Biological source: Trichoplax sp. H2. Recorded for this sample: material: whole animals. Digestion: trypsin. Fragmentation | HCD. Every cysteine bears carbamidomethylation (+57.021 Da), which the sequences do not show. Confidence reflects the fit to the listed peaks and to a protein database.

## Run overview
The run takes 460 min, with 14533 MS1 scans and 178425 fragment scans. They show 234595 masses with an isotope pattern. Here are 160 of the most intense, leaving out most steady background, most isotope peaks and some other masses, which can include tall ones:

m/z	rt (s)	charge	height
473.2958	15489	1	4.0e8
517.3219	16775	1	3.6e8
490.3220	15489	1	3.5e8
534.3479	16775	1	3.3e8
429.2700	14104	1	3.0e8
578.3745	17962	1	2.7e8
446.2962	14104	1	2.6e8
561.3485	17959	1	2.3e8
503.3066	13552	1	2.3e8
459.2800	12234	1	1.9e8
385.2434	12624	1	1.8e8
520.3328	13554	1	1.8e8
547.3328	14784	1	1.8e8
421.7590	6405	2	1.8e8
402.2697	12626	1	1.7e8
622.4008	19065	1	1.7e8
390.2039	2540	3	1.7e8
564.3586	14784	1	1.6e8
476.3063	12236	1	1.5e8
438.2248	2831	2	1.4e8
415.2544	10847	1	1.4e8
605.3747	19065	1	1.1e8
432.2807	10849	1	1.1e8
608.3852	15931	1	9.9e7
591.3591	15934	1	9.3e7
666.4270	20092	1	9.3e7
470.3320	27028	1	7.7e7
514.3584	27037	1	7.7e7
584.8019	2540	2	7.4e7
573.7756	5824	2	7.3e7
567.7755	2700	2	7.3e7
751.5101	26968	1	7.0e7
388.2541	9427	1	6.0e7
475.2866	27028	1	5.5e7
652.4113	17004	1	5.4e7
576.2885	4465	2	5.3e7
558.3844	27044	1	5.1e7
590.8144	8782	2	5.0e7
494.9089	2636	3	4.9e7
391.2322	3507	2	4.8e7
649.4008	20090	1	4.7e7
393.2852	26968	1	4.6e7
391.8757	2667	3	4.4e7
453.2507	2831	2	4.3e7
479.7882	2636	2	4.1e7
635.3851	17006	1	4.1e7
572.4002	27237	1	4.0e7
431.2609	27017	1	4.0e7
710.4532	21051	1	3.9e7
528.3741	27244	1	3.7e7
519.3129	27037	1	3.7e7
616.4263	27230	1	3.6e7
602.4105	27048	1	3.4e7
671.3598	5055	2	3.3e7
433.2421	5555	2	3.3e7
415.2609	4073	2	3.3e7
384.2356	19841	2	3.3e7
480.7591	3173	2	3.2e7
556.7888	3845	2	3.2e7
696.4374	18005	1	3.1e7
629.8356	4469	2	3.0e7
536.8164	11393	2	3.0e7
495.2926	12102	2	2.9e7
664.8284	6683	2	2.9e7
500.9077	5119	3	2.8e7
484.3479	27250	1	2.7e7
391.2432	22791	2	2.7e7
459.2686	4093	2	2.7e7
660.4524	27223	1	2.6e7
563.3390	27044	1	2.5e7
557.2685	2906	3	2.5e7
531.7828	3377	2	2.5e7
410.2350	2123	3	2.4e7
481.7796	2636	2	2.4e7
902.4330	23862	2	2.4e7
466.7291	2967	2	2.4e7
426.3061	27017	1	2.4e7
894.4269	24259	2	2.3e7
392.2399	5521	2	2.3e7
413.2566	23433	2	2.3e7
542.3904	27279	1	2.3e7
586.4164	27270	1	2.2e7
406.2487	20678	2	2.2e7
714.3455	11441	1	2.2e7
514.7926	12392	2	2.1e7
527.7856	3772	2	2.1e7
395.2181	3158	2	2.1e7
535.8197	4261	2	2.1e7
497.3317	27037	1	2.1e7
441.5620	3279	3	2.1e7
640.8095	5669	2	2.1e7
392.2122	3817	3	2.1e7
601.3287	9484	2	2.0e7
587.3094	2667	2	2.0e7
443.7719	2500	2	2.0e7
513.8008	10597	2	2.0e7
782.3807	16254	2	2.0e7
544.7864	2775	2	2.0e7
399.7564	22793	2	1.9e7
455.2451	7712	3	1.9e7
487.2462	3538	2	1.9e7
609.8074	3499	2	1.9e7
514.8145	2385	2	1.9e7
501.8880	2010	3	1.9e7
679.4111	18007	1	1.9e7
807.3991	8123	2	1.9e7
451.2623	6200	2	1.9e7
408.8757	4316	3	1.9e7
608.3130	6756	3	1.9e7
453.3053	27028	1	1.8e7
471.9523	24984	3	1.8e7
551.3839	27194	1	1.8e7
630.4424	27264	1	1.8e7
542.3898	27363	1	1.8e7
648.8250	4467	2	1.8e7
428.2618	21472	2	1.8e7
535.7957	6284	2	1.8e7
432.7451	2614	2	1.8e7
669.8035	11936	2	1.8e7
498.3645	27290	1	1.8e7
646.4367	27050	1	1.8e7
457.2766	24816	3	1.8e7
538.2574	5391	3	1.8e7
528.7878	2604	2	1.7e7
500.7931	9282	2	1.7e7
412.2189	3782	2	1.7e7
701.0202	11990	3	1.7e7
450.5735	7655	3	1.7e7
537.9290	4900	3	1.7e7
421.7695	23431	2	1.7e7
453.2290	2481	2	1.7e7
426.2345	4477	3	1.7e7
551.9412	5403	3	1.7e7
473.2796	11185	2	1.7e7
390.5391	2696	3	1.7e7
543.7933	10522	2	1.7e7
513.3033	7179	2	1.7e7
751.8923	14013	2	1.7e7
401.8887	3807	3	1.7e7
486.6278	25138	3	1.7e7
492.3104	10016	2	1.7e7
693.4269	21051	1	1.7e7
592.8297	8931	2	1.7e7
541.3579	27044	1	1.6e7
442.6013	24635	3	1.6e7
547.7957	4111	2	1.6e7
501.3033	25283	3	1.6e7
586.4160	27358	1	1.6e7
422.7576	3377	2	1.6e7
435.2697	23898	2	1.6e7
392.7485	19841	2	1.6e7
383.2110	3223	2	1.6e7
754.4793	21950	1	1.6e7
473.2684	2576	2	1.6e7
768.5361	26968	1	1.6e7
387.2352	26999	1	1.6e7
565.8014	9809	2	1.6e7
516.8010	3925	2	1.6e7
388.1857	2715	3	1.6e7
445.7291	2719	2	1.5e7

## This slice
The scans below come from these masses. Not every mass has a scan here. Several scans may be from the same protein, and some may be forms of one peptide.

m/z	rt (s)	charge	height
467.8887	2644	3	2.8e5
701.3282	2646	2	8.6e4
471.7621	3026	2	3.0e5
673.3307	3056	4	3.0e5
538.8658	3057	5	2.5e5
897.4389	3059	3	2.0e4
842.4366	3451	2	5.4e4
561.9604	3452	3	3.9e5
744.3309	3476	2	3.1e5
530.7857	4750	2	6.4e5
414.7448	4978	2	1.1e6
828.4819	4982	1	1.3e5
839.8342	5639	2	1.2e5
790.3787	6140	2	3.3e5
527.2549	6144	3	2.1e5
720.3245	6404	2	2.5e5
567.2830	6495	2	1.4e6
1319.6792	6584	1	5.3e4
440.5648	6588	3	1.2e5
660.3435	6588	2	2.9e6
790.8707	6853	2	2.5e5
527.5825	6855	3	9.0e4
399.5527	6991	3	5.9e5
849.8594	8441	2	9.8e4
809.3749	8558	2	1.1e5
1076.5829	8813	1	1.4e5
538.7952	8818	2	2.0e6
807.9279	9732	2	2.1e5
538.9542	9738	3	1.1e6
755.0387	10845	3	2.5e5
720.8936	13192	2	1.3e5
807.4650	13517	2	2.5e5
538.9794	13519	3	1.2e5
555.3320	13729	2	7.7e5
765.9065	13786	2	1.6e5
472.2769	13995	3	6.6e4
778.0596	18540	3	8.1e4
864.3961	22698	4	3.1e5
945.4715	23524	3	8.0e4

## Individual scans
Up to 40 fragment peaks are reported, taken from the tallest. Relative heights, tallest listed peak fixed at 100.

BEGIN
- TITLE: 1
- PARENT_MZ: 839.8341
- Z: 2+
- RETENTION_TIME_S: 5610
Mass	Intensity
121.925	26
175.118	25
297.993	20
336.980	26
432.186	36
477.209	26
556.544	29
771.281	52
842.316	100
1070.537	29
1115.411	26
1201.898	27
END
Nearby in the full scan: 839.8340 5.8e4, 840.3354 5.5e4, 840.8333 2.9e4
Peaks accounted for:
175.118: y1
771.281: y6
842.316: y7
1115.411: y9
477.209: b5
Shortlist:
1. FGSNASCIASCSM[Oxidation]DR | 0.90
Source protein: Pre-mRNA-processing factor 19 (TRIADDRAFT_64168, B3S516, Trichoplax adhaerens)

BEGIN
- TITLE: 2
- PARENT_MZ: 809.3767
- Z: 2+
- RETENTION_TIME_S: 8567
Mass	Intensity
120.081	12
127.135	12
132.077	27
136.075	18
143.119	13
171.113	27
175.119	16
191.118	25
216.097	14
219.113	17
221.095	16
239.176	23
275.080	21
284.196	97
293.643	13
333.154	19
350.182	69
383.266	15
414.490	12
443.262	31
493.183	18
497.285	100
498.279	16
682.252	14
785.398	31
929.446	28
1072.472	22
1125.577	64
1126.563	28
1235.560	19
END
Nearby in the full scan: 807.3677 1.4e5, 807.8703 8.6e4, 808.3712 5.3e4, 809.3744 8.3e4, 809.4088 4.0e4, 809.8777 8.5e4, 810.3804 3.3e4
Peaks accounted for:
443.262: y4
785.398: y7
929.446: y9
1125.577: y11
219.113: b2
333.154: b3
493.183: b4
191.118: a2
120.081: immonium F
Shortlist:
1. AFNCPVGSPMNPAQK | 0.90
Source protein: Endothelin-converting enzyme 1 (TRIADDRAFT_63323, B3RZU7, Trichoplax adhaerens)

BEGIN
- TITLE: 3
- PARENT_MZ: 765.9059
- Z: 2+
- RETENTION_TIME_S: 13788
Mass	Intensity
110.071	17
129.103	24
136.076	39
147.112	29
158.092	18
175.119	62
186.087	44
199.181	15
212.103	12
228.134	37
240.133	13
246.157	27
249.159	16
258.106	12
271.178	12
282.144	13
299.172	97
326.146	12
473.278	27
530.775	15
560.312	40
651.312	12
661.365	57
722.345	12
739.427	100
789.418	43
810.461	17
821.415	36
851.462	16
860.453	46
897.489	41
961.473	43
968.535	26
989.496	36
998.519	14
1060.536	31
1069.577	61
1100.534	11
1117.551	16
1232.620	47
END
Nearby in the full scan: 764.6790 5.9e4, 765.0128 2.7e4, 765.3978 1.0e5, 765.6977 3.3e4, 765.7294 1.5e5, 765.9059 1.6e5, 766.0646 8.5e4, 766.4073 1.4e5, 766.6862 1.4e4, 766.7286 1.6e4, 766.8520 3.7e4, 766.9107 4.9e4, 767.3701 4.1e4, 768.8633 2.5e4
Peaks accounted for:
175.119: y1
739.427: y6
810.461: y7
897.489: y8
968.535: y9
1069.577: y10
186.087: b2
299.172: b3
282.144: b3-NH3
158.092: a2
271.178: a3
240.133: int(APA)
136.076: immonium Y
Shortlist:
1. NALYTASAPAPLWR | 0.99
Source protein: Endothelin-converting enzyme 1 (TRIADDRAFT_63323, B3RZU7, Trichoplax adhaerens)
Probably co-isolated: DALDHVAVGTVVQEAQTSNIAR/3 at m/z 765.40, with y2 246.157, y5 560.312, b6 651.312, y6 661.365, b7 722.345, y7 789.418, b8 821.415, y8 860.453, y9 989.496, y10 1117.551

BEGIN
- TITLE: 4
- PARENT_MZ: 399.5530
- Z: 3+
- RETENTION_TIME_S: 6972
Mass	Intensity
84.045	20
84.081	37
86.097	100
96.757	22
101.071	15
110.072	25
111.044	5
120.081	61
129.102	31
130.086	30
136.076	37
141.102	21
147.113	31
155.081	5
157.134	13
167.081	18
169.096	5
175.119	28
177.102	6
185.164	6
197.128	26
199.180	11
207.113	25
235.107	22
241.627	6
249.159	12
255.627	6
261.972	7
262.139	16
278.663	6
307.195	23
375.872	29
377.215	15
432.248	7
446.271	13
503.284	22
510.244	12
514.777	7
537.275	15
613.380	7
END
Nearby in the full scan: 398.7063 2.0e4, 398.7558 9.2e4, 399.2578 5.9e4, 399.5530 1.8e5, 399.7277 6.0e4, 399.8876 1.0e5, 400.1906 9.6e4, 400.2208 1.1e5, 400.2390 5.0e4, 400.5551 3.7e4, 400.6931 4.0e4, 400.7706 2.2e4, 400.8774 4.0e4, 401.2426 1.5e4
Peaks accounted for:
147.113: y1
262.139: y2
432.248: y4
503.284: y5
377.215: y7^2
514.777: y10^2
375.872: y11^3
169.096: b2
129.102: y1-H2O
130.086: y1-NH3
141.102: a2
155.081: int(PG)
510.244: int(PGFAH)
84.081: immonium K-NH3
86.097: immonium L/I
110.072: immonium H
120.081: immonium F
Shortlist:
1. APGFAHLAAVDK | 0.99
Source protein: Complex I-49kD (TRIADDRAFT_49563, B3RIW6, Trichoplax adhaerens)

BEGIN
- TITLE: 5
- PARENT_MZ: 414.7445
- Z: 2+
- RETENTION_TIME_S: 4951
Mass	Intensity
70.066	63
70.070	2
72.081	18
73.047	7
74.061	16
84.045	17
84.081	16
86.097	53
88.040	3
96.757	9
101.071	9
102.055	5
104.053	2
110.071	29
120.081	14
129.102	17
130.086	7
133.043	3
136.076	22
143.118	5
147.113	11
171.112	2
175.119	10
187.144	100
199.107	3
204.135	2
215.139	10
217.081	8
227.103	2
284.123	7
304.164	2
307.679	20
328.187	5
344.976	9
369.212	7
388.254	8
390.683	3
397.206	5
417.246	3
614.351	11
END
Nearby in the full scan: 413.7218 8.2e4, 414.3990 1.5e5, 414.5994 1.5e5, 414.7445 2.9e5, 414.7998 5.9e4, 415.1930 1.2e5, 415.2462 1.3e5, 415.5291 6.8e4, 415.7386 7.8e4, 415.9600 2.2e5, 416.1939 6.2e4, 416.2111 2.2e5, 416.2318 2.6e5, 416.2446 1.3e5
Peaks accounted for:
147.113: y1
388.254: y4
614.351: y6
307.679: y6^2
215.139: b2
129.102: y1-H2O
130.086: y1-NH3
74.061: a1
187.144: a2
143.118: int(GL-CO)
171.112: int(GL)
199.107: int(PE-CO)
227.103: int(PE)
284.123: int(PEG)
397.206: int(IPEG)
70.066: immonium P
84.045: immonium E-H2O
84.081: immonium K-NH3
86.097: immonium L/I
102.055: immonium E
Shortlist:
1. TIPEGLAK | 0.85
2. something unlisted | 0.15
Source protein: Pre-mRNA-processing factor 19 (TRIADDRAFT_64168, B3S516, Trichoplax adhaerens)

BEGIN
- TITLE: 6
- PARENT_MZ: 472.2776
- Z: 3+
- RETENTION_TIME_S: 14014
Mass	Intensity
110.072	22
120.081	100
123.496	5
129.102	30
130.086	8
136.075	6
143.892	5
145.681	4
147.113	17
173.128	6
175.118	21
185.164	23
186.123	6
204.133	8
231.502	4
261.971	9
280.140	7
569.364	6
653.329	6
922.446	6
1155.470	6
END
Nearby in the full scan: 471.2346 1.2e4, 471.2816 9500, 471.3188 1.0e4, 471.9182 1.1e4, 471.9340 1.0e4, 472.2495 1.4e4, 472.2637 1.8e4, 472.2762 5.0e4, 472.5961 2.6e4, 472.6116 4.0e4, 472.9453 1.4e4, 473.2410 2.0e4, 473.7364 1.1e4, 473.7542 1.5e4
Peaks accounted for: nothing assigned
Shortlist: unidentified

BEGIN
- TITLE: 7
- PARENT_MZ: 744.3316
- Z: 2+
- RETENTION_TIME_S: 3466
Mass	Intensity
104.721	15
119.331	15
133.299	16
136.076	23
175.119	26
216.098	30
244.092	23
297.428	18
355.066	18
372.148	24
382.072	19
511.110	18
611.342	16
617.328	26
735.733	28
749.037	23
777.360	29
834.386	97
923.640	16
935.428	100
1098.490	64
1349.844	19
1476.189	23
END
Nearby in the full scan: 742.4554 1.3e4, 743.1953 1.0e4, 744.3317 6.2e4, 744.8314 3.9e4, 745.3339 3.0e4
Peaks accounted for:
175.119: y1
617.328: y6
777.360: y7
834.386: y8
935.428: y9
1098.490: y10
244.092: b3-H2O
372.148: b5-H2O
216.098: int(SGA)
136.076: immonium Y
Shortlist:
1. SSSGAYTGCSAANVR | 0.90
Source protein: Uncharacterized protein (TRIADDRAFT_32445, B3SAV6, Trichoplax adhaerens)

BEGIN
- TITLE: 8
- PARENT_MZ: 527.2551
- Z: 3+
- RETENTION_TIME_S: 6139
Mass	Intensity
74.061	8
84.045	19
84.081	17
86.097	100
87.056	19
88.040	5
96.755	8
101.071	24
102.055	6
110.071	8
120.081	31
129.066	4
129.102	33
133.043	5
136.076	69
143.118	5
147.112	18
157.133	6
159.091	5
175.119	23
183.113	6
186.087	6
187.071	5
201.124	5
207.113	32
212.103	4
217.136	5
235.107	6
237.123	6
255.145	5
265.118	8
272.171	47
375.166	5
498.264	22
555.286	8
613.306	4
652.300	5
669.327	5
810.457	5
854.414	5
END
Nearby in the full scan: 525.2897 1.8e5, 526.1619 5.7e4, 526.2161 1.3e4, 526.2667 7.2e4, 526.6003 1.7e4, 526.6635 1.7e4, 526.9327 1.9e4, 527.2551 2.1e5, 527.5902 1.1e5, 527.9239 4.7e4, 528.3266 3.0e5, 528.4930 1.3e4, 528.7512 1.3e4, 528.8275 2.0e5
Peaks accounted for:
175.119: y1
272.171: y2
498.264: y4
555.286: y5
669.327: y6
854.414: y8
235.107: b2
255.145: y2-NH3
652.300: y6-NH3
207.113: a2
74.061: immonium T
84.045: immonium E-H2O
87.056: immonium N
101.071: immonium Q
102.055: immonium E
136.076: immonium Y
Shortlist:
1. AYQTYVANNGPEPR | 0.99
Source protein: Endothelin-converting enzyme 1 (TRIADDRAFT_63323, B3RZU7, Trichoplax adhaerens)

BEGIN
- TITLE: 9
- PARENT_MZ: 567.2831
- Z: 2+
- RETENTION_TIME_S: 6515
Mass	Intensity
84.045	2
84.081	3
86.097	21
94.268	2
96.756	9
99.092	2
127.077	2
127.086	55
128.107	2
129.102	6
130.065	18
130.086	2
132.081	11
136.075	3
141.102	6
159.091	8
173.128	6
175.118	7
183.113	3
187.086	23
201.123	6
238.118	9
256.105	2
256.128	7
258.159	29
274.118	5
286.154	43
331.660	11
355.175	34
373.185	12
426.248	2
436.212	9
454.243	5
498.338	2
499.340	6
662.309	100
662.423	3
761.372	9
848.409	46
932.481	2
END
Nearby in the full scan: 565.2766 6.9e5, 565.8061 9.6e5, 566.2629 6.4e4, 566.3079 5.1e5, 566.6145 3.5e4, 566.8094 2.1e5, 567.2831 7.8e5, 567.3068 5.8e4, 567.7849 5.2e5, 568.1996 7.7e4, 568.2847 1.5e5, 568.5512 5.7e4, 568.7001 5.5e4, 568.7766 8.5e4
Peaks accounted for:
175.118: y1
436.212: y4
662.309: y6
331.660: y6^2
761.372: y7
848.409: y8
286.154: b2
373.185: b3
355.175: b3-H2O
454.243: b4-H2O
258.159: a2
256.105: int(WS-H2O)
274.118: int(WS)
84.045: immonium E-H2O
159.091: immonium W
Shortlist:
1. VWSVPESSSR | 0.99
Source protein: Pre-mRNA-processing factor 19 (TRIADDRAFT_64168, B3S516, Trichoplax adhaerens)

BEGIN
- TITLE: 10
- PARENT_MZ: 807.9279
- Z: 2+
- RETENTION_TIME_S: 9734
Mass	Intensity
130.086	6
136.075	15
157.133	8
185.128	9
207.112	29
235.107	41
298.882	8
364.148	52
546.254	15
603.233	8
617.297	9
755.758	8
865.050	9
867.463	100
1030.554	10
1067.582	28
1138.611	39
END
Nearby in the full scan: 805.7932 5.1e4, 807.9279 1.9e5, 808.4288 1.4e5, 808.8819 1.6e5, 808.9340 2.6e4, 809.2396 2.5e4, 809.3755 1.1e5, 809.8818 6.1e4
Peaks accounted for:
867.463: y9
1067.582: y11
1138.611: y12
235.107: b2
364.148: b3
130.086: y1-NH3
617.297: b6-H2O
207.112: a2
157.133: int(IA-CO)
185.128: int(IA)
136.075: immonium Y
Shortlist:
1. YAEIASLPGLHSASAK | 0.90
Source protein: Pre-mRNA-processing factor 19 (TRIADDRAFT_64168, B3S516, Trichoplax adhaerens)

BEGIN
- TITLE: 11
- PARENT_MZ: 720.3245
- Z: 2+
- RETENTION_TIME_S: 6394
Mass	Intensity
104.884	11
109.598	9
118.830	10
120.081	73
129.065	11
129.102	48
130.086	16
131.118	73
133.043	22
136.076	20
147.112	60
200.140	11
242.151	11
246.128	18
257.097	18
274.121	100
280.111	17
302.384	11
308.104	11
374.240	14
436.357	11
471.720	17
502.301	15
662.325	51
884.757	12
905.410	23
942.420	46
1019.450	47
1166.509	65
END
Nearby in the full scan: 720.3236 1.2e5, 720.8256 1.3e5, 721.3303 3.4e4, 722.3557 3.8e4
Peaks accounted for:
147.112: y1
374.240: y3
502.301: y4
662.325: y5
905.410: y7
1019.450: y8
1166.509: y9
274.121: b2
129.102: y1-H2O
130.086: y1-NH3
246.128: a2
280.111: int(CF-CO)
308.104: int(CF)
120.081: immonium F
133.043: immonium C(cam)
Shortlist:
1. ICFNNECQNIK | 0.99
Source protein: Uncharacterized protein (TRIADDRAFT_32445, B3SAV6, Trichoplax adhaerens)

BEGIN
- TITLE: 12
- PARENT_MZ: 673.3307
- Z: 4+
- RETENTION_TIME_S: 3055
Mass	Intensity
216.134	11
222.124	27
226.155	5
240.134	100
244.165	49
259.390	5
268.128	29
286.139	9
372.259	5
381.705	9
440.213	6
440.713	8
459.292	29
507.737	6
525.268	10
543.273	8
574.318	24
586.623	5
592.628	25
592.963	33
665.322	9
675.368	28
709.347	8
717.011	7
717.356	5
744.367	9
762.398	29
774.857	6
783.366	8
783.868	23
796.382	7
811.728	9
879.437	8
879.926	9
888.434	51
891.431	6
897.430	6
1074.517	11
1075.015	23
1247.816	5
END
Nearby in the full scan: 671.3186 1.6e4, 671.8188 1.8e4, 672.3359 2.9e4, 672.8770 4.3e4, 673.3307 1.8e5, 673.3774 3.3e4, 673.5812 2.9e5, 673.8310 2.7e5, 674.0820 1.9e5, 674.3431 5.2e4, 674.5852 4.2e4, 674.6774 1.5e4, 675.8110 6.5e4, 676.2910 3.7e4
Peaks accounted for:
244.165: y2
372.259: y3
459.292: y4
574.318: y5
675.368: y6
762.398: y7
381.705: y7^2
783.366: y14^2
888.434: y16^2
592.628: y16^3
1074.517: y20^2
811.728: y23^3
543.273: b5
226.155: y2-H2O
774.857: y14-NH3^2
879.437: y16-H2O^2
879.926: y16-NH3^2
240.134: b2-H2O
525.268: b5-H2O
709.347: b7-H2O
796.382: b8-H2O
897.430: b9-H2O
216.134: int(SK)
268.128: int(PST-H2O)
286.139: int(PST)
592.963: y16^3+i
1075.015: y20^2+i
Shortlist:
1. EKPSTPSSTPLSKDETNESTDSKPK | 0.90
Source protein: MAP7 domain-containing protein (TRIADDRAFT_56993, B3RX48, Trichoplax adhaerens)

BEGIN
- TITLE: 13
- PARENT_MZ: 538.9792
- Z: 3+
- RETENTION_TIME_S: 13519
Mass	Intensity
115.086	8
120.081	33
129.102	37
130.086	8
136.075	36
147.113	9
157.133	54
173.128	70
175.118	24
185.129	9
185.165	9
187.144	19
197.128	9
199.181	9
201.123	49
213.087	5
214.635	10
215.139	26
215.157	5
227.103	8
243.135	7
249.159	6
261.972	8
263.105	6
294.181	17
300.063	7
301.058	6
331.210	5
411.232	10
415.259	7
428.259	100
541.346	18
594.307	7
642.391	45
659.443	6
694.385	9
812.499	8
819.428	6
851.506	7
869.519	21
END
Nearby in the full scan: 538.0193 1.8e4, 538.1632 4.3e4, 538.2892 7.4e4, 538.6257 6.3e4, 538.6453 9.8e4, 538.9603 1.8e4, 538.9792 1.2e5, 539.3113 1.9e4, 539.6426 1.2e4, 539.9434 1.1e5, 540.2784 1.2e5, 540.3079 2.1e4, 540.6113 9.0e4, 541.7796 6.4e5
Peaks accounted for:
175.118: y1
331.210: y3
428.259: y4
214.635: y4^2
541.346: y5
642.391: y6
812.499: y8
869.519: y9
201.123: b2
415.259: b4
411.232: y4-NH3
851.506: y9-H2O
173.128: a2
187.144: int(IT-CO)
197.128: int(IT-H2O)
215.139: int(IT)
Shortlist:
1. TVITTTQGGLTLPGVR as its M+1 isotope | 0.99
Source protein: Endothelin-converting enzyme 1 (TRIADDRAFT_63323, B3RZU7, Trichoplax adhaerens)

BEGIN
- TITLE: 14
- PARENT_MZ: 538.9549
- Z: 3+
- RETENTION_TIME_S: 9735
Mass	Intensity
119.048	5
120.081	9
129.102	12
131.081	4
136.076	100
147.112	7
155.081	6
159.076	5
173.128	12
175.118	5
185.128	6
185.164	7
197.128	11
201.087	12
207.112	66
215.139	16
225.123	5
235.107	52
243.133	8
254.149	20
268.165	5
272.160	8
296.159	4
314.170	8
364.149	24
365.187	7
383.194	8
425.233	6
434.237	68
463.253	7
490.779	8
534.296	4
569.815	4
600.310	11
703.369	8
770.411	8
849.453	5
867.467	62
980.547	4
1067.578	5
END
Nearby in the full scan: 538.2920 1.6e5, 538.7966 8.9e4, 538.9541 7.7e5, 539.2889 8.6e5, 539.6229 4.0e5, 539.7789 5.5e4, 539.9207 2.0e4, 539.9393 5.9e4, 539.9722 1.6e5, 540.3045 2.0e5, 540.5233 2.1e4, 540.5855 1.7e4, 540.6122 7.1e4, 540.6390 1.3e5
Same neutral mass as scan 10, in a different charge state and at about the same time. Shared peaks include scan 10's b2, b3, y9 and y11.
Peaks accounted for:
147.112: y1
463.253: y5
600.310: y6
770.411: y8
867.467: y9
434.237: y9^2
980.547: y10
490.779: y10^2
1067.578: y11
534.296: y11^2
569.815: y12^2
235.107: b2
364.149: b3
129.102: y1-H2O
849.453: y9-H2O
425.233: y9-H2O^2
207.112: a2
131.081: int(AS-CO)
155.081: int(PG)
159.076: int(AS)
185.128: int(IA)
201.087: int(AE)
215.139: int(EI-CO)
225.123: int(EI-H2O)
243.133: int(EI)
254.149: int(IAS-H2O)
268.165: int(LPG)
272.160: int(IAS)
296.159: int(AEI-H2O)
314.170: int(AEI)
136.076: immonium Y
Shortlist:
1. YAEIASLPGLHSASAK | 0.99
Source protein: Pre-mRNA-processing factor 19 (TRIADDRAFT_64168, B3S516, Trichoplax adhaerens)

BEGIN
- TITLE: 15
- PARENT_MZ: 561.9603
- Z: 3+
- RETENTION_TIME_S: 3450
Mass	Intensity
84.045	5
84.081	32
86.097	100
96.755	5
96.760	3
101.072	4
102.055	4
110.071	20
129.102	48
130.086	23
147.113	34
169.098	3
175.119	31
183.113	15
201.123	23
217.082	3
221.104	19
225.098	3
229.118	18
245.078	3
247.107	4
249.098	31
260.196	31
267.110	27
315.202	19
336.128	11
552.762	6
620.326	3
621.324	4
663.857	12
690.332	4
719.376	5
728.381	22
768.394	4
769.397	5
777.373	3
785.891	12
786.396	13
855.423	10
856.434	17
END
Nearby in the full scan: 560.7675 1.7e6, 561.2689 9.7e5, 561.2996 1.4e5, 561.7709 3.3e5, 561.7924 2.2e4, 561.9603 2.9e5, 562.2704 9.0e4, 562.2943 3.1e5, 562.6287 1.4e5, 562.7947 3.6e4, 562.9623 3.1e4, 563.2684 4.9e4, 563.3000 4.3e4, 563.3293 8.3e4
Peaks accounted for:
147.113: y1
315.202: y3
663.857: y12^2
728.381: y13^2
785.891: y14^2
229.118: b2
129.102: y1-H2O
130.086: y1-NH3
719.376: y13-H2O^2
777.373: y14-NH3^2
201.123: a2
169.098: int(PA)
217.082: int(ES)
245.078: int(DE)
84.045: immonium E-H2O
84.081: immonium K-NH3
86.097: immonium L/I
101.072: immonium Q
102.055: immonium E
786.396: y14^2+i
Shortlist:
1. LDESQQQRPLSSPAK | 0.90
Source protein: MAP7 domain-containing protein (TRIADDRAFT_56993, B3RX48, Trichoplax adhaerens)

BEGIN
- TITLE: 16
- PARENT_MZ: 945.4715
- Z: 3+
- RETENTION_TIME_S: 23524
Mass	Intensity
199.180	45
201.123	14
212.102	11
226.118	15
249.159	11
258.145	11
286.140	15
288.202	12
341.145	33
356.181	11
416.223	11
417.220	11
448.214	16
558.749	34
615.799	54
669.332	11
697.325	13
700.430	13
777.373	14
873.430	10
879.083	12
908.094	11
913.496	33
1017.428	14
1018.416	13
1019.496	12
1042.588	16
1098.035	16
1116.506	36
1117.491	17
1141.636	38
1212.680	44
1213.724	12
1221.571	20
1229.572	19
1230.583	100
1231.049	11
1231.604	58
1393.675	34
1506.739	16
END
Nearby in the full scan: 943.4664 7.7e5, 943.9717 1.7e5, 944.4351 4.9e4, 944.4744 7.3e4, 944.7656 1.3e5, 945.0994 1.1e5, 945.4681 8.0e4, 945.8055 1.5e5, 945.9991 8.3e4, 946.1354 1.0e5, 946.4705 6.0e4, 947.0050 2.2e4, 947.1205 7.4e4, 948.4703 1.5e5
Peaks accounted for:
448.214: y3
777.373: y6
1019.496: y8
1230.583: y10
615.799: y10^2
697.325: y11^2
1506.739: y12
1229.572: b12
873.430: y7-NH3
1116.506: y9-NH3
341.145: int(PNE)
Shortlist:
1. VLPGYLNDDAGNVLYPNEISEIWDK | 0.90
Source protein: Complex I-49kD (TRIADDRAFT_49563, B3RIW6, Trichoplax adhaerens)

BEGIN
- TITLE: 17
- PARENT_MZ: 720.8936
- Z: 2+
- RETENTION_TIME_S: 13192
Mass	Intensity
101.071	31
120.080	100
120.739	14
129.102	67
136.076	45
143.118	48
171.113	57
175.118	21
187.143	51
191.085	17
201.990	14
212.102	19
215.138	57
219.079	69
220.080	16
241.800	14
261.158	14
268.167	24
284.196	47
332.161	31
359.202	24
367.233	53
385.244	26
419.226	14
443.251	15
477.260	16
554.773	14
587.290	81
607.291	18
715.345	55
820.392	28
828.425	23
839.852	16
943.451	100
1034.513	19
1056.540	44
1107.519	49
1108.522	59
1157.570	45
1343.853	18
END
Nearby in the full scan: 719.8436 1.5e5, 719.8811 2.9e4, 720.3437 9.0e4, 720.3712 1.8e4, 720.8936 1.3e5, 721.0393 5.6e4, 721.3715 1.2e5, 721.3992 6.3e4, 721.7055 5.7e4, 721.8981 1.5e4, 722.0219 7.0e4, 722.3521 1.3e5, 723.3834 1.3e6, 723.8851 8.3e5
Peaks accounted for:
175.118: y1
359.202: y3
587.290: y6
715.345: y7
828.425: y8
943.451: y9
1056.540: y10
1157.570: y11
171.113: b2
284.196: b3
385.244: b4
367.233: b4-H2O
143.118: a2
187.143: int(LT-CO)
212.102: int(NP)
215.138: int(LT)
443.251: int(LTID)
101.071: immonium Q
Shortlist:
1. GILTIDLQGGNPSR | 0.99
Source protein: Pre-mRNA-processing factor 19 (TRIADDRAFT_64168, B3S516, Trichoplax adhaerens)

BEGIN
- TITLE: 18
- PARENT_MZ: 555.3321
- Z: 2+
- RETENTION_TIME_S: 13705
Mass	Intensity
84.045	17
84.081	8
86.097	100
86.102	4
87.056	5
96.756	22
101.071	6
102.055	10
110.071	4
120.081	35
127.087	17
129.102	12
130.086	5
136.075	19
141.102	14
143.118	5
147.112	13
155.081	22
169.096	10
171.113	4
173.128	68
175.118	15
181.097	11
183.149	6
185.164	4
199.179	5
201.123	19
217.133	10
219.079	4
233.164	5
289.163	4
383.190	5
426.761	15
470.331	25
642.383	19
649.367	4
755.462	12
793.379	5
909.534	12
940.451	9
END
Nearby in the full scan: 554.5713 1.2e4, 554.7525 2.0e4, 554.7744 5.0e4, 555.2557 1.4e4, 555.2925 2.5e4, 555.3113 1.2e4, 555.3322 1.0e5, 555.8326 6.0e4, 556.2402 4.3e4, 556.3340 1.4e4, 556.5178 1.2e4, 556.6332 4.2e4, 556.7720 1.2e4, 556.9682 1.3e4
Peaks accounted for: nothing assigned
Shortlist: unassigned

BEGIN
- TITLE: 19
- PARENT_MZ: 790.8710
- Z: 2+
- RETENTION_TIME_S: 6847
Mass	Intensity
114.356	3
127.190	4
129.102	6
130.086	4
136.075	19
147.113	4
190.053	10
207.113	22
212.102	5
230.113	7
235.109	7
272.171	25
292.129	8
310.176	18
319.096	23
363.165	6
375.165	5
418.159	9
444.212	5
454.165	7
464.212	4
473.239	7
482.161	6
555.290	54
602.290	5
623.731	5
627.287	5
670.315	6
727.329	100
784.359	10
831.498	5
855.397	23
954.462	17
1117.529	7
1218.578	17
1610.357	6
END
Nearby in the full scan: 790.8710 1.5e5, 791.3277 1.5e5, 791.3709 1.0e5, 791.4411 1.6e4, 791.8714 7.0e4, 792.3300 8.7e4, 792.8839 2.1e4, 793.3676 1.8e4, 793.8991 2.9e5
Compared with scan 8, this peptide measures about 0.98 Da heavier. Recurring here: scan 8's b2, y2 and y5. Shifted by that mass: scan 8's y6 to 670.315, y8 to 855.397.
Peaks accounted for:
272.171: y2
555.290: y5
670.315: y6
784.359: y7
855.397: y8
954.462: y9
1117.529: y10
1218.578: y11
235.109: b2
363.165: b3
464.212: b4
207.113: a2
212.102: int(QT-H2O)
230.113: int(QT)
292.129: int(YQ)
136.075: immonium Y
Shortlist:
1. AYQTYVANN[Deamidated]GPEPR | 0.99
Source protein: Endothelin-converting enzyme 1 (TRIADDRAFT_63323, B3RZU7, Trichoplax adhaerens)

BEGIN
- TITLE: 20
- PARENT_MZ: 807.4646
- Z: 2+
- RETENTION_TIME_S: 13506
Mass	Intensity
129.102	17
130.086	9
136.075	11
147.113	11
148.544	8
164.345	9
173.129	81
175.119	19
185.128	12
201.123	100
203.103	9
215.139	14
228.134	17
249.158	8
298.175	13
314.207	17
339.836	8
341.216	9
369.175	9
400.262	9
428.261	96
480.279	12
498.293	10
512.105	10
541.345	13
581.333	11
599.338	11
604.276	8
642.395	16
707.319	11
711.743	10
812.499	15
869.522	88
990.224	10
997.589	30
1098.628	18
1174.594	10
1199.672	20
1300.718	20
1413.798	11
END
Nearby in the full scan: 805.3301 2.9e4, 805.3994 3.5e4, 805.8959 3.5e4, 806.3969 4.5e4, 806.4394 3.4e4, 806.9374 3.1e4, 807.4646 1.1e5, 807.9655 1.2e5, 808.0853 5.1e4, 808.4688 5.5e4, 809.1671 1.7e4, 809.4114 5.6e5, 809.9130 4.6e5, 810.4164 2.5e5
Peaks accounted for:
175.119: y1
428.261: y4
541.345: y5
642.395: y6
812.499: y8
869.522: y9
997.589: y10
1098.628: y11
1199.672: y12
1300.718: y13
1413.798: y14
201.123: b2
314.207: b3
498.293: b5-H2O
599.338: b6-H2O
173.129: a2
203.103: int(TT)
215.139: int(IT)
228.134: int(GGL)
Shortlist:
1. TVITTTQGGLTLPGVR | 0.99
Source protein: Endothelin-converting enzyme 1 (TRIADDRAFT_63323, B3RZU7, Trichoplax adhaerens)

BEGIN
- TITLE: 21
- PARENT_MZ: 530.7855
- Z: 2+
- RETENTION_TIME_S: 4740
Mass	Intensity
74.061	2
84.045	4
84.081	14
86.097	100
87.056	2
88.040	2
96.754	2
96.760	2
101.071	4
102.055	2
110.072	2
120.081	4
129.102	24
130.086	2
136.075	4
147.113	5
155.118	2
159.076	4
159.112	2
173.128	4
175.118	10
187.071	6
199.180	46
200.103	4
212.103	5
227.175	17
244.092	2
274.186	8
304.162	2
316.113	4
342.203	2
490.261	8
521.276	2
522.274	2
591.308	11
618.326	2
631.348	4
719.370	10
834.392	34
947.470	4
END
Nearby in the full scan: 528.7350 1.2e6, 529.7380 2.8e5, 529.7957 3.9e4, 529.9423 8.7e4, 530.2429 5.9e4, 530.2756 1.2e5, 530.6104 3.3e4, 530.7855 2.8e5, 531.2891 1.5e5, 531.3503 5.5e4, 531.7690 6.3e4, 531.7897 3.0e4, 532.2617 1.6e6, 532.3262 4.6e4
Peaks accounted for:
175.118: y1
490.261: y4
591.308: y5
719.370: y6
834.392: y7
947.470: y8
227.175: b2
342.203: b3
199.180: a2
522.274: precursor-NH3^2
244.092: int(DQ)
74.061: immonium T
84.045: immonium E-H2O
86.097: immonium L/I
88.040: immonium D
101.071: immonium Q
102.055: immonium E
Shortlist:
1. LLDQTVESR | 0.99
Source protein: non-specific serine/threonine protein kinase (TRIADDRAFT_21151, B3RPN0, Trichoplax adhaerens)

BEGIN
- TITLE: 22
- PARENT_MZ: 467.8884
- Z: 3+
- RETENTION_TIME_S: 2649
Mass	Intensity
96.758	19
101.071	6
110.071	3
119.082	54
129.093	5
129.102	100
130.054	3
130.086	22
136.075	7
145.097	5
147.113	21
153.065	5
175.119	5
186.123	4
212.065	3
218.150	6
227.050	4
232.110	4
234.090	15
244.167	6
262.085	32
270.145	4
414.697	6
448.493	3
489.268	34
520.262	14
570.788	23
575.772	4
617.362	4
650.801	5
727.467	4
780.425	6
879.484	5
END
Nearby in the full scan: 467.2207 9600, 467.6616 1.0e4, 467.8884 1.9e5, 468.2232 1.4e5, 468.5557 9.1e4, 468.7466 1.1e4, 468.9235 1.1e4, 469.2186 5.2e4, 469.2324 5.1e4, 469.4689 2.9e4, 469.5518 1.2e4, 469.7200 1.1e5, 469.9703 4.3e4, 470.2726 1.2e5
Peaks accounted for:
147.113: y1
218.150: y2
489.268: y5
617.362: y6
780.425: y7
879.484: y8
520.262: y9^2
570.788: y10^2
650.801: y11^2
262.085: b2
129.102: y1-H2O
130.086: y1-NH3
234.090: a2
136.075: immonium Y
Shortlist:
1. TCTCVYKPSSAK | 0.99
Source protein: Uncharacterized protein (TRIADDRAFT_32445, B3SAV6, Trichoplax adhaerens)

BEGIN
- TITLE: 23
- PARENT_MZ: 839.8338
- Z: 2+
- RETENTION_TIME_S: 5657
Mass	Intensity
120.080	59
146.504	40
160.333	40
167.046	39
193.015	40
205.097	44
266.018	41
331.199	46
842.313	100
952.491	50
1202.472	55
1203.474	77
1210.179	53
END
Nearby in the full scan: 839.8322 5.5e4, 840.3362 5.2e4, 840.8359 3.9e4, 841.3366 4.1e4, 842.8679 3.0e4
Peaks accounted for:
842.313: y7
1202.472: y10
205.097: b2
120.080: immonium F
1203.474: y10+i
Shortlist:
1. FGSNASCIASCSM[Oxidation]DR | 0.60
2. something unlisted | 0.40
Source protein: Pre-mRNA-processing factor 19 (TRIADDRAFT_64168, B3S516, Trichoplax adhaerens), if the peptide is right

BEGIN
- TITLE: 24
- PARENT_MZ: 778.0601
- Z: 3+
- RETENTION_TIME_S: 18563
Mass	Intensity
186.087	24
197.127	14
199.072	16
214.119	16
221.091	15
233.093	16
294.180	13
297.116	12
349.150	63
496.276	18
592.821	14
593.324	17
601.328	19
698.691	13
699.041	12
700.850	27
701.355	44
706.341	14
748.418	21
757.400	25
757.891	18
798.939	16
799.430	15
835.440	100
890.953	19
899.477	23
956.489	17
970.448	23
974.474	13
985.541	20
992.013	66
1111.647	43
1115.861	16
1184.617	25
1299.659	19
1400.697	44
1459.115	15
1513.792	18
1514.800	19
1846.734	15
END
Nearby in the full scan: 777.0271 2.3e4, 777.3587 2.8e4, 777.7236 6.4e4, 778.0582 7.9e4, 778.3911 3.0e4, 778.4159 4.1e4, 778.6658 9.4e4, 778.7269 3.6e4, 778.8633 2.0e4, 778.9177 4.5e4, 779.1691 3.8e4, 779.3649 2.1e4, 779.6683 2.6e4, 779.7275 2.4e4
Peaks accounted for: nothing assigned
Shortlist: no confident match

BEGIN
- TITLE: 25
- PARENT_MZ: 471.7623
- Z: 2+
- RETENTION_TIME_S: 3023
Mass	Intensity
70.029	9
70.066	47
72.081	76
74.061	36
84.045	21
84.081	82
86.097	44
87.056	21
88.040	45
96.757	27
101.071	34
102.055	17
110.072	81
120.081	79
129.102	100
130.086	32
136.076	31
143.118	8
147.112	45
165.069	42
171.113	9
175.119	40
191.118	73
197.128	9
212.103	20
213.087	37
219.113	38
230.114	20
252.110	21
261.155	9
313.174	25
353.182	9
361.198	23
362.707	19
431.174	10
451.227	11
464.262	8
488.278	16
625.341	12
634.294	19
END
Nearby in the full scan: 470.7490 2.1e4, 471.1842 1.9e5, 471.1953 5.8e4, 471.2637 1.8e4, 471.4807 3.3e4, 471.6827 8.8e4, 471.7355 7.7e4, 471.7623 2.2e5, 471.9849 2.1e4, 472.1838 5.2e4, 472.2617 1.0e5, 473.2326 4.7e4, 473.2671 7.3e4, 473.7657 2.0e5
Peaks accounted for:
147.112: y1
261.155: y2
488.278: y4
625.341: y5
313.174: y5^2
362.707: y6^2
219.113: b2
129.102: y1-H2O
130.086: y1-NH3
191.118: a2
252.110: int(HN)
464.262: int(VHNL)
72.081: immonium V
84.081: immonium K-NH3
86.097: immonium L/I
87.056: immonium N
110.072: immonium H
120.081: immonium F
Shortlist:
1. AFVHNLNK | 0.99
Source protein: Endothelin-converting enzyme 1 (TRIADDRAFT_63323, B3RZU7, Trichoplax adhaerens)

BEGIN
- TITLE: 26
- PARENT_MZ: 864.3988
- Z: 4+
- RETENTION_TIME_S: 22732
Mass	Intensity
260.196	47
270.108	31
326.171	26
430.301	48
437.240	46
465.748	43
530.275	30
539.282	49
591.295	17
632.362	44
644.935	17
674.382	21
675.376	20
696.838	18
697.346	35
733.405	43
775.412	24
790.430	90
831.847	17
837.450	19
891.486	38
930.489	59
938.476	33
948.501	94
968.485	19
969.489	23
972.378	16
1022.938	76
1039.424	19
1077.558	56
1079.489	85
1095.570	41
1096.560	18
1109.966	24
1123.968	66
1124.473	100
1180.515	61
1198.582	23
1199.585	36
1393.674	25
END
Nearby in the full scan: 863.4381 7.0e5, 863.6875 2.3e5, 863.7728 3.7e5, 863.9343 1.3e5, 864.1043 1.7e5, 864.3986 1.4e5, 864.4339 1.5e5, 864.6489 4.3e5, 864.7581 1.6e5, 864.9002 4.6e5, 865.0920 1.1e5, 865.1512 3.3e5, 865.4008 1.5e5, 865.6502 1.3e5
Peaks accounted for:
260.196: y2
430.301: y4
632.362: y6
733.405: y7
790.430: y8
891.486: y9
948.501: y10
1095.570: y11
972.378: b9
1123.968: b20^2
1180.515: b21^2
437.240: y9-H2O^2
930.489: y10-H2O
465.748: y10-H2O^2
1077.558: y11-H2O
539.282: y11-H2O^2
270.108: int(DPG)
1124.473: b20^2+i
Shortlist:
1. SDPGDKQDEFTCAEFHPDGLIFGTGTSDGIIK | 0.90
Source protein: Pre-mRNA-processing factor 19 (TRIADDRAFT_64168, B3S516, Trichoplax adhaerens)

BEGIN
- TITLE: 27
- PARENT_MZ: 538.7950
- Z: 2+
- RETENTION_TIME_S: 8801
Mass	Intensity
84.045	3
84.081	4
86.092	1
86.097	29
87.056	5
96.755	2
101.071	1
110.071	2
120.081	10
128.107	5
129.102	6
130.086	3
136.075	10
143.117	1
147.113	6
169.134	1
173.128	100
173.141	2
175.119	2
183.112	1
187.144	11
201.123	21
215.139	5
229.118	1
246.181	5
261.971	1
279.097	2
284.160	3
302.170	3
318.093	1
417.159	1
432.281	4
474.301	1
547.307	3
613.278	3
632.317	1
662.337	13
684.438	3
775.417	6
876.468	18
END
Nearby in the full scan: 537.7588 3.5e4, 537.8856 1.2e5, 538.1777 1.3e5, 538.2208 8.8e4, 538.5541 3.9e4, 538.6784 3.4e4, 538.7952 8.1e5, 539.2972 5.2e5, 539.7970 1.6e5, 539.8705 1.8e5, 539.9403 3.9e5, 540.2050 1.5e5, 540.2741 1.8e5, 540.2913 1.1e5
Peaks accounted for:
147.113: y1
246.181: y2
432.281: y4
547.307: y5
662.337: y6
775.417: y7
876.468: y8
201.123: b2
302.170: b3
129.102: y1-H2O
130.086: y1-NH3
183.112: b2-H2O
284.160: b3-H2O
173.128: a2
187.144: int(IT-CO)
215.139: int(IT)
229.118: int(LD)
318.093: int(DDS)
417.159: int(DDSV)
84.081: immonium K-NH3
86.097: immonium L/I
Shortlist:
1. SITLDDSVVK | 0.99
Source protein: Pre-mRNA-processing factor 19 (TRIADDRAFT_64168, B3S516, Trichoplax adhaerens)

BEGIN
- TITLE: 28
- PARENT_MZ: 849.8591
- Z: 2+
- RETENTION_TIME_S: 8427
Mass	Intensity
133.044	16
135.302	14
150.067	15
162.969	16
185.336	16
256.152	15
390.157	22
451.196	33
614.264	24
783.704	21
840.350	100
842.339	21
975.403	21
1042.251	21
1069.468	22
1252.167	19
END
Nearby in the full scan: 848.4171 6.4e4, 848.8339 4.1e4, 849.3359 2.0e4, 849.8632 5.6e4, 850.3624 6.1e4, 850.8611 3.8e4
Peaks accounted for:
451.196: y4
614.264: y5
840.350: y7
842.339: b8-NH3
133.044: immonium C(cam)
Shortlist:
1. GAINDCDLPEYCSGK | 0.60
2. something unlisted | 0.40
Source protein: Uncharacterized protein (TRIADDRAFT_32445, B3SAV6, Trichoplax adhaerens), if the peptide is right

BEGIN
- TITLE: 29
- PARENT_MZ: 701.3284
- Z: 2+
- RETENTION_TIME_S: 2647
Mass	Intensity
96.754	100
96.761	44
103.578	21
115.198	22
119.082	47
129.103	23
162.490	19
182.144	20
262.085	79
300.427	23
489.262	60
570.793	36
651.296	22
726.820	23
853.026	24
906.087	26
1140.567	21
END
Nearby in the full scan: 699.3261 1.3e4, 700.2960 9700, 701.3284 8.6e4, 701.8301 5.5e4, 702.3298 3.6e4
The same neutral mass as scan 22, at another charge and at about the same time. Recurring here: scan 22's b2, y5 and y10^2.
Peaks accounted for:
489.262: y5
1140.567: y10
570.793: y10^2
262.085: b2
129.103: y1-H2O
Shortlist:
1. TCTCVYKPSSAK | 0.60
2. something unlisted | 0.40
Source protein: Uncharacterized protein (TRIADDRAFT_32445, B3SAV6, Trichoplax adhaerens), if the peptide is right

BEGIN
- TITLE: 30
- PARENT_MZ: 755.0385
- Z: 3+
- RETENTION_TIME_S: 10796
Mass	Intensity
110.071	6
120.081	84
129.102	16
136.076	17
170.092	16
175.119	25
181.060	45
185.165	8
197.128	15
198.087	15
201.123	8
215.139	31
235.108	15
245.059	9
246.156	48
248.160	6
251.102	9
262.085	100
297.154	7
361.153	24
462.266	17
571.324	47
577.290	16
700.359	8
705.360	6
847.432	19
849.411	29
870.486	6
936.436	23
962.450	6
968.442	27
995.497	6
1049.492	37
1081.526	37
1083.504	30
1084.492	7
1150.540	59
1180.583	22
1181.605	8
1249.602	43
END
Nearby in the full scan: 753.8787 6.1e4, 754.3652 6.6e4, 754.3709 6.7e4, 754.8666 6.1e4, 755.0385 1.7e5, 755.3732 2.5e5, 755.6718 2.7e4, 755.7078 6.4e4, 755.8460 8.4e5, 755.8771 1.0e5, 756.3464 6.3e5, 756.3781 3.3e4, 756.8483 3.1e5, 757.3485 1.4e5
Peaks accounted for:
175.119: y1
462.266: y4
577.290: y5
705.360: y6
849.411: y8
936.436: y9
1083.504: y10
968.442: b8
1081.526: b9
1180.583: b10
185.165: a2
110.071: immonium H
120.081: immonium F
136.076: immonium Y
Shortlist:
1. VIYHPNEDIVFSGSQDSTVR | 0.90
Source protein: Pre-mRNA-processing factor 19 (TRIADDRAFT_64168, B3S516, Trichoplax adhaerens)
Probably co-isolated: NM[Oxidation]VTSDFEPLDAR/2 at m/z 755.85, with y2 246.156, b2 262.085, b3 361.153, y6 700.359, y7 847.432, y8 962.450, y9 1049.492, y10 1150.540, y11 1249.602

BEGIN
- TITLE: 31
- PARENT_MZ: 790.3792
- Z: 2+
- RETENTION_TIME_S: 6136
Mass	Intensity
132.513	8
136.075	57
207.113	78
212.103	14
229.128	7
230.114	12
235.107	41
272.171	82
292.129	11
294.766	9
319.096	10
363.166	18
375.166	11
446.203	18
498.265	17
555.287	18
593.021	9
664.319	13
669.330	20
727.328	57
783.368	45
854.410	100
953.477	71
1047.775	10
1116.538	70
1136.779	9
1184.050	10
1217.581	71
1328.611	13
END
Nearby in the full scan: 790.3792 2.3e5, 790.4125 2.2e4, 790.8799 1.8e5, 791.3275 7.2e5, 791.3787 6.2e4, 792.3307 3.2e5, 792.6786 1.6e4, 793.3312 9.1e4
The same neutral mass as scan 8, at another charge and at about the same time. Shared peaks include scan 8's b2, y2, y4, y5, y6 and y8.
Peaks accounted for:
272.171: y2
498.265: y4
555.287: y5
669.330: y6
783.368: y7
854.410: y8
953.477: y9
1116.538: y10
1217.581: y11
235.107: b2
363.166: b3
1328.611: y12-NH3
664.319: y12-H2O^2
446.203: b4-H2O
207.113: a2
212.103: int(QT-H2O)
230.114: int(QT)
292.129: int(YQ)
136.075: immonium Y
Shortlist:
1. AYQTYVANNGPEPR | 0.99
Source protein: Endothelin-converting enzyme 1 (TRIADDRAFT_63323, B3RZU7, Trichoplax adhaerens)

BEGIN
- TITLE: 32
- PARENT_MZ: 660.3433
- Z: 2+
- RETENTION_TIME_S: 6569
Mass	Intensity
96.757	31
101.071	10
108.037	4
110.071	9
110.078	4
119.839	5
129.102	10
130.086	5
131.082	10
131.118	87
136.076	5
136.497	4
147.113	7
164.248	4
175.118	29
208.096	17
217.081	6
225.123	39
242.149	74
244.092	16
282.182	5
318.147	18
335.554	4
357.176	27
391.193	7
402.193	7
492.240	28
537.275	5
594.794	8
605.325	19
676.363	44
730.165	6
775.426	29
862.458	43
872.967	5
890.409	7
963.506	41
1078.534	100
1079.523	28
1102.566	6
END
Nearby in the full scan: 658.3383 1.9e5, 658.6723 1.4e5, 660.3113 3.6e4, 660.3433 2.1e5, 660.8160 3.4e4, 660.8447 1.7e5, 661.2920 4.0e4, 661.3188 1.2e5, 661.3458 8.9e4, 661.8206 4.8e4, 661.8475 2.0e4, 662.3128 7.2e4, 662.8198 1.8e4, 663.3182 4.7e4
Peaks accounted for:
175.118: y1
391.193: y3
492.240: y4
605.325: y5
676.363: y6
775.426: y7
862.458: y8
963.506: y9
1078.534: y10
242.149: b2
357.176: b3
594.794: y11-H2O^2
225.123: b2-NH3
217.081: int(DT)
244.092: int(QD)
101.071: immonium Q
Shortlist:
1. LQDTSVALTSER | 0.99
Source protein: Pre-mRNA-processing factor 19 (TRIADDRAFT_64168, B3S516, Trichoplax adhaerens)

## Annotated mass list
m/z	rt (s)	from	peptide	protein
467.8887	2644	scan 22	TCTCVYKPSSAK	Uncharacterized protein (B3SAV6)
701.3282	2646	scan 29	TCTCVYKPSSAK (uncertain)	Uncharacterized protein (B3SAV6), if the peptide is right
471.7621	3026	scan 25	AFVHNLNK	Endothelin-converting enzyme 1 (B3RZU7)
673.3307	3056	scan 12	EKPSTPSSTPLSKDETNESTDSKPK	MAP7 domain-containing protein (B3RX48)
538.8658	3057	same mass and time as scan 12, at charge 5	EKPSTPSSTPLSKDETNESTDSKPK	MAP7 domain-containing protein (B3RX48)
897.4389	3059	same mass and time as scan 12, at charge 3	EKPSTPSSTPLSKDETNESTDSKPK	MAP7 domain-containing protein (B3RX48)
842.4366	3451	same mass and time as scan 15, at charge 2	LDESQQQRPLSSPAK	MAP7 domain-containing protein (B3RX48)
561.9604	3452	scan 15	LDESQQQRPLSSPAK	MAP7 domain-containing protein (B3RX48)
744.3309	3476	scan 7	SSSGAYTGCSAANVR	Uncharacterized protein (B3SAV6)
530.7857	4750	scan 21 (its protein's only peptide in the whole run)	LLDQTVESR	non-specific serine/threonine protein kinase (B3RPN0) (rests on one peptide)
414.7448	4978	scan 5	TIPEGLAK	Pre-mRNA-processing factor 19 (B3S516)
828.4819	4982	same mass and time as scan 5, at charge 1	TIPEGLAK	Pre-mRNA-processing factor 19 (B3S516)
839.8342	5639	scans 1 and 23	FGSNASCIASCSM[Oxidation]DR	Pre-mRNA-processing factor 19 (B3S516)
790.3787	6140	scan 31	AYQTYVANNGPEPR	Endothelin-converting enzyme 1 (B3RZU7)
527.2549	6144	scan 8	AYQTYVANNGPEPR	Endothelin-converting enzyme 1 (B3RZU7)
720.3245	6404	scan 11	ICFNNECQNIK	Uncharacterized protein (B3SAV6)
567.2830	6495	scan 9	VWSVPESSSR	Pre-mRNA-processing factor 19 (B3S516)
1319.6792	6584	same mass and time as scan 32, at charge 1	LQDTSVALTSER	Pre-mRNA-processing factor 19 (B3S516)
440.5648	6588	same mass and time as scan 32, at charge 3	LQDTSVALTSER	Pre-mRNA-processing factor 19 (B3S516)
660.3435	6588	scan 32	LQDTSVALTSER	Pre-mRNA-processing factor 19 (B3S516)
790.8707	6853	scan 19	AYQTYVANN[Deamidated]GPEPR	Endothelin-converting enzyme 1 (B3RZU7)
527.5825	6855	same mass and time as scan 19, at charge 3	AYQTYVANN[Deamidated]GPEPR	Endothelin-converting enzyme 1 (B3RZU7)
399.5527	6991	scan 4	APGFAHLAAVDK	Complex I-49kD (B3RIW6)
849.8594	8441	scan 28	GAINDCDLPEYCSGK (uncertain)	Uncharacterized protein (B3SAV6), if the peptide is right
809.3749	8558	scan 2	AFNCPVGSPMNPAQK	Endothelin-converting enzyme 1 (B3RZU7)
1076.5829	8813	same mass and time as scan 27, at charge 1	SITLDDSVVK	Pre-mRNA-processing factor 19 (B3S516)
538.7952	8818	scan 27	SITLDDSVVK	Pre-mRNA-processing factor 19 (B3S516)
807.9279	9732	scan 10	YAEIASLPGLHSASAK	Pre-mRNA-processing factor 19 (B3S516)
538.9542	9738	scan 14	YAEIASLPGLHSASAK	Pre-mRNA-processing factor 19 (B3S516)
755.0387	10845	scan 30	VIYHPNEDIVFSGSQDSTVR	Pre-mRNA-processing factor 19 (B3S516)
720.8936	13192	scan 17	GILTIDLQGGNPSR	Pre-mRNA-processing factor 19 (B3S516)
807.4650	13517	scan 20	TVITTTQGGLTLPGVR	Endothelin-converting enzyme 1 (B3RZU7)
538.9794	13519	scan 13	TVITTTQGGLTLPGVR as its M+1 isotope	Endothelin-converting enzyme 1 (B3RZU7)
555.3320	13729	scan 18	unassigned	-
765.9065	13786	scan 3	NALYTASAPAPLWR	Endothelin-converting enzyme 1 (B3RZU7)
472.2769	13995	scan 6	unassigned	-
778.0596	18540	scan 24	unassigned	-
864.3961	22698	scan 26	SDPGDKQDEFTCAEFHPDGLIFGTGTSDGIIK	Pre-mRNA-processing factor 19 (B3S516)
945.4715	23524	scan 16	VLPGYLNDDAGNVLYPNEISEIWDK	Complex I-49kD (B3RIW6)

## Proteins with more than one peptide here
- Scans 1, 5, 9, 10, 14, 17, 26, 27, 30 and 32: 9 peptides of Pre-mRNA-processing factor 19 (TRIADDRAFT_64168, B3S516, Trichoplax adhaerens). These scans cover residues 172-183, 189-196, 203-232, 266-295, 340-371, 425-434 and 478-492 of its 499 residues. Scan 23 may belong here too.
- Scans 2, 3, 8, 13, 19, 20, 25 and 31: 5 peptides of Endothelin-converting enzyme 1 (TRIADDRAFT_63323, B3RZU7, Trichoplax adhaerens). These scans cover residues 255-270, 320-327, 421-434, 682-695 and 753-767 of its 771 residues.
- Scans 4 and 16: 2 peptides of Complex I-49kD (TRIADDRAFT_49563, B3RIW6, Trichoplax adhaerens). These scans cover residues 3-27 and 381-392 of its 418 residues.
- Scans 7, 11 and 22: 3 peptides of Uncharacterized protein (TRIADDRAFT_32445, B3SAV6, Trichoplax adhaerens). These scans cover residues 176-187, 374-388 and 455-465 of its 524 residues. Scans 28 and 29 may belong here too.
- Scans 12 and 15: 2 peptides of MAP7 domain-containing protein (TRIADDRAFT_56993, B3RX48, Trichoplax adhaerens). These scans cover residues 112-126 and 574-598 of its 1023 residues.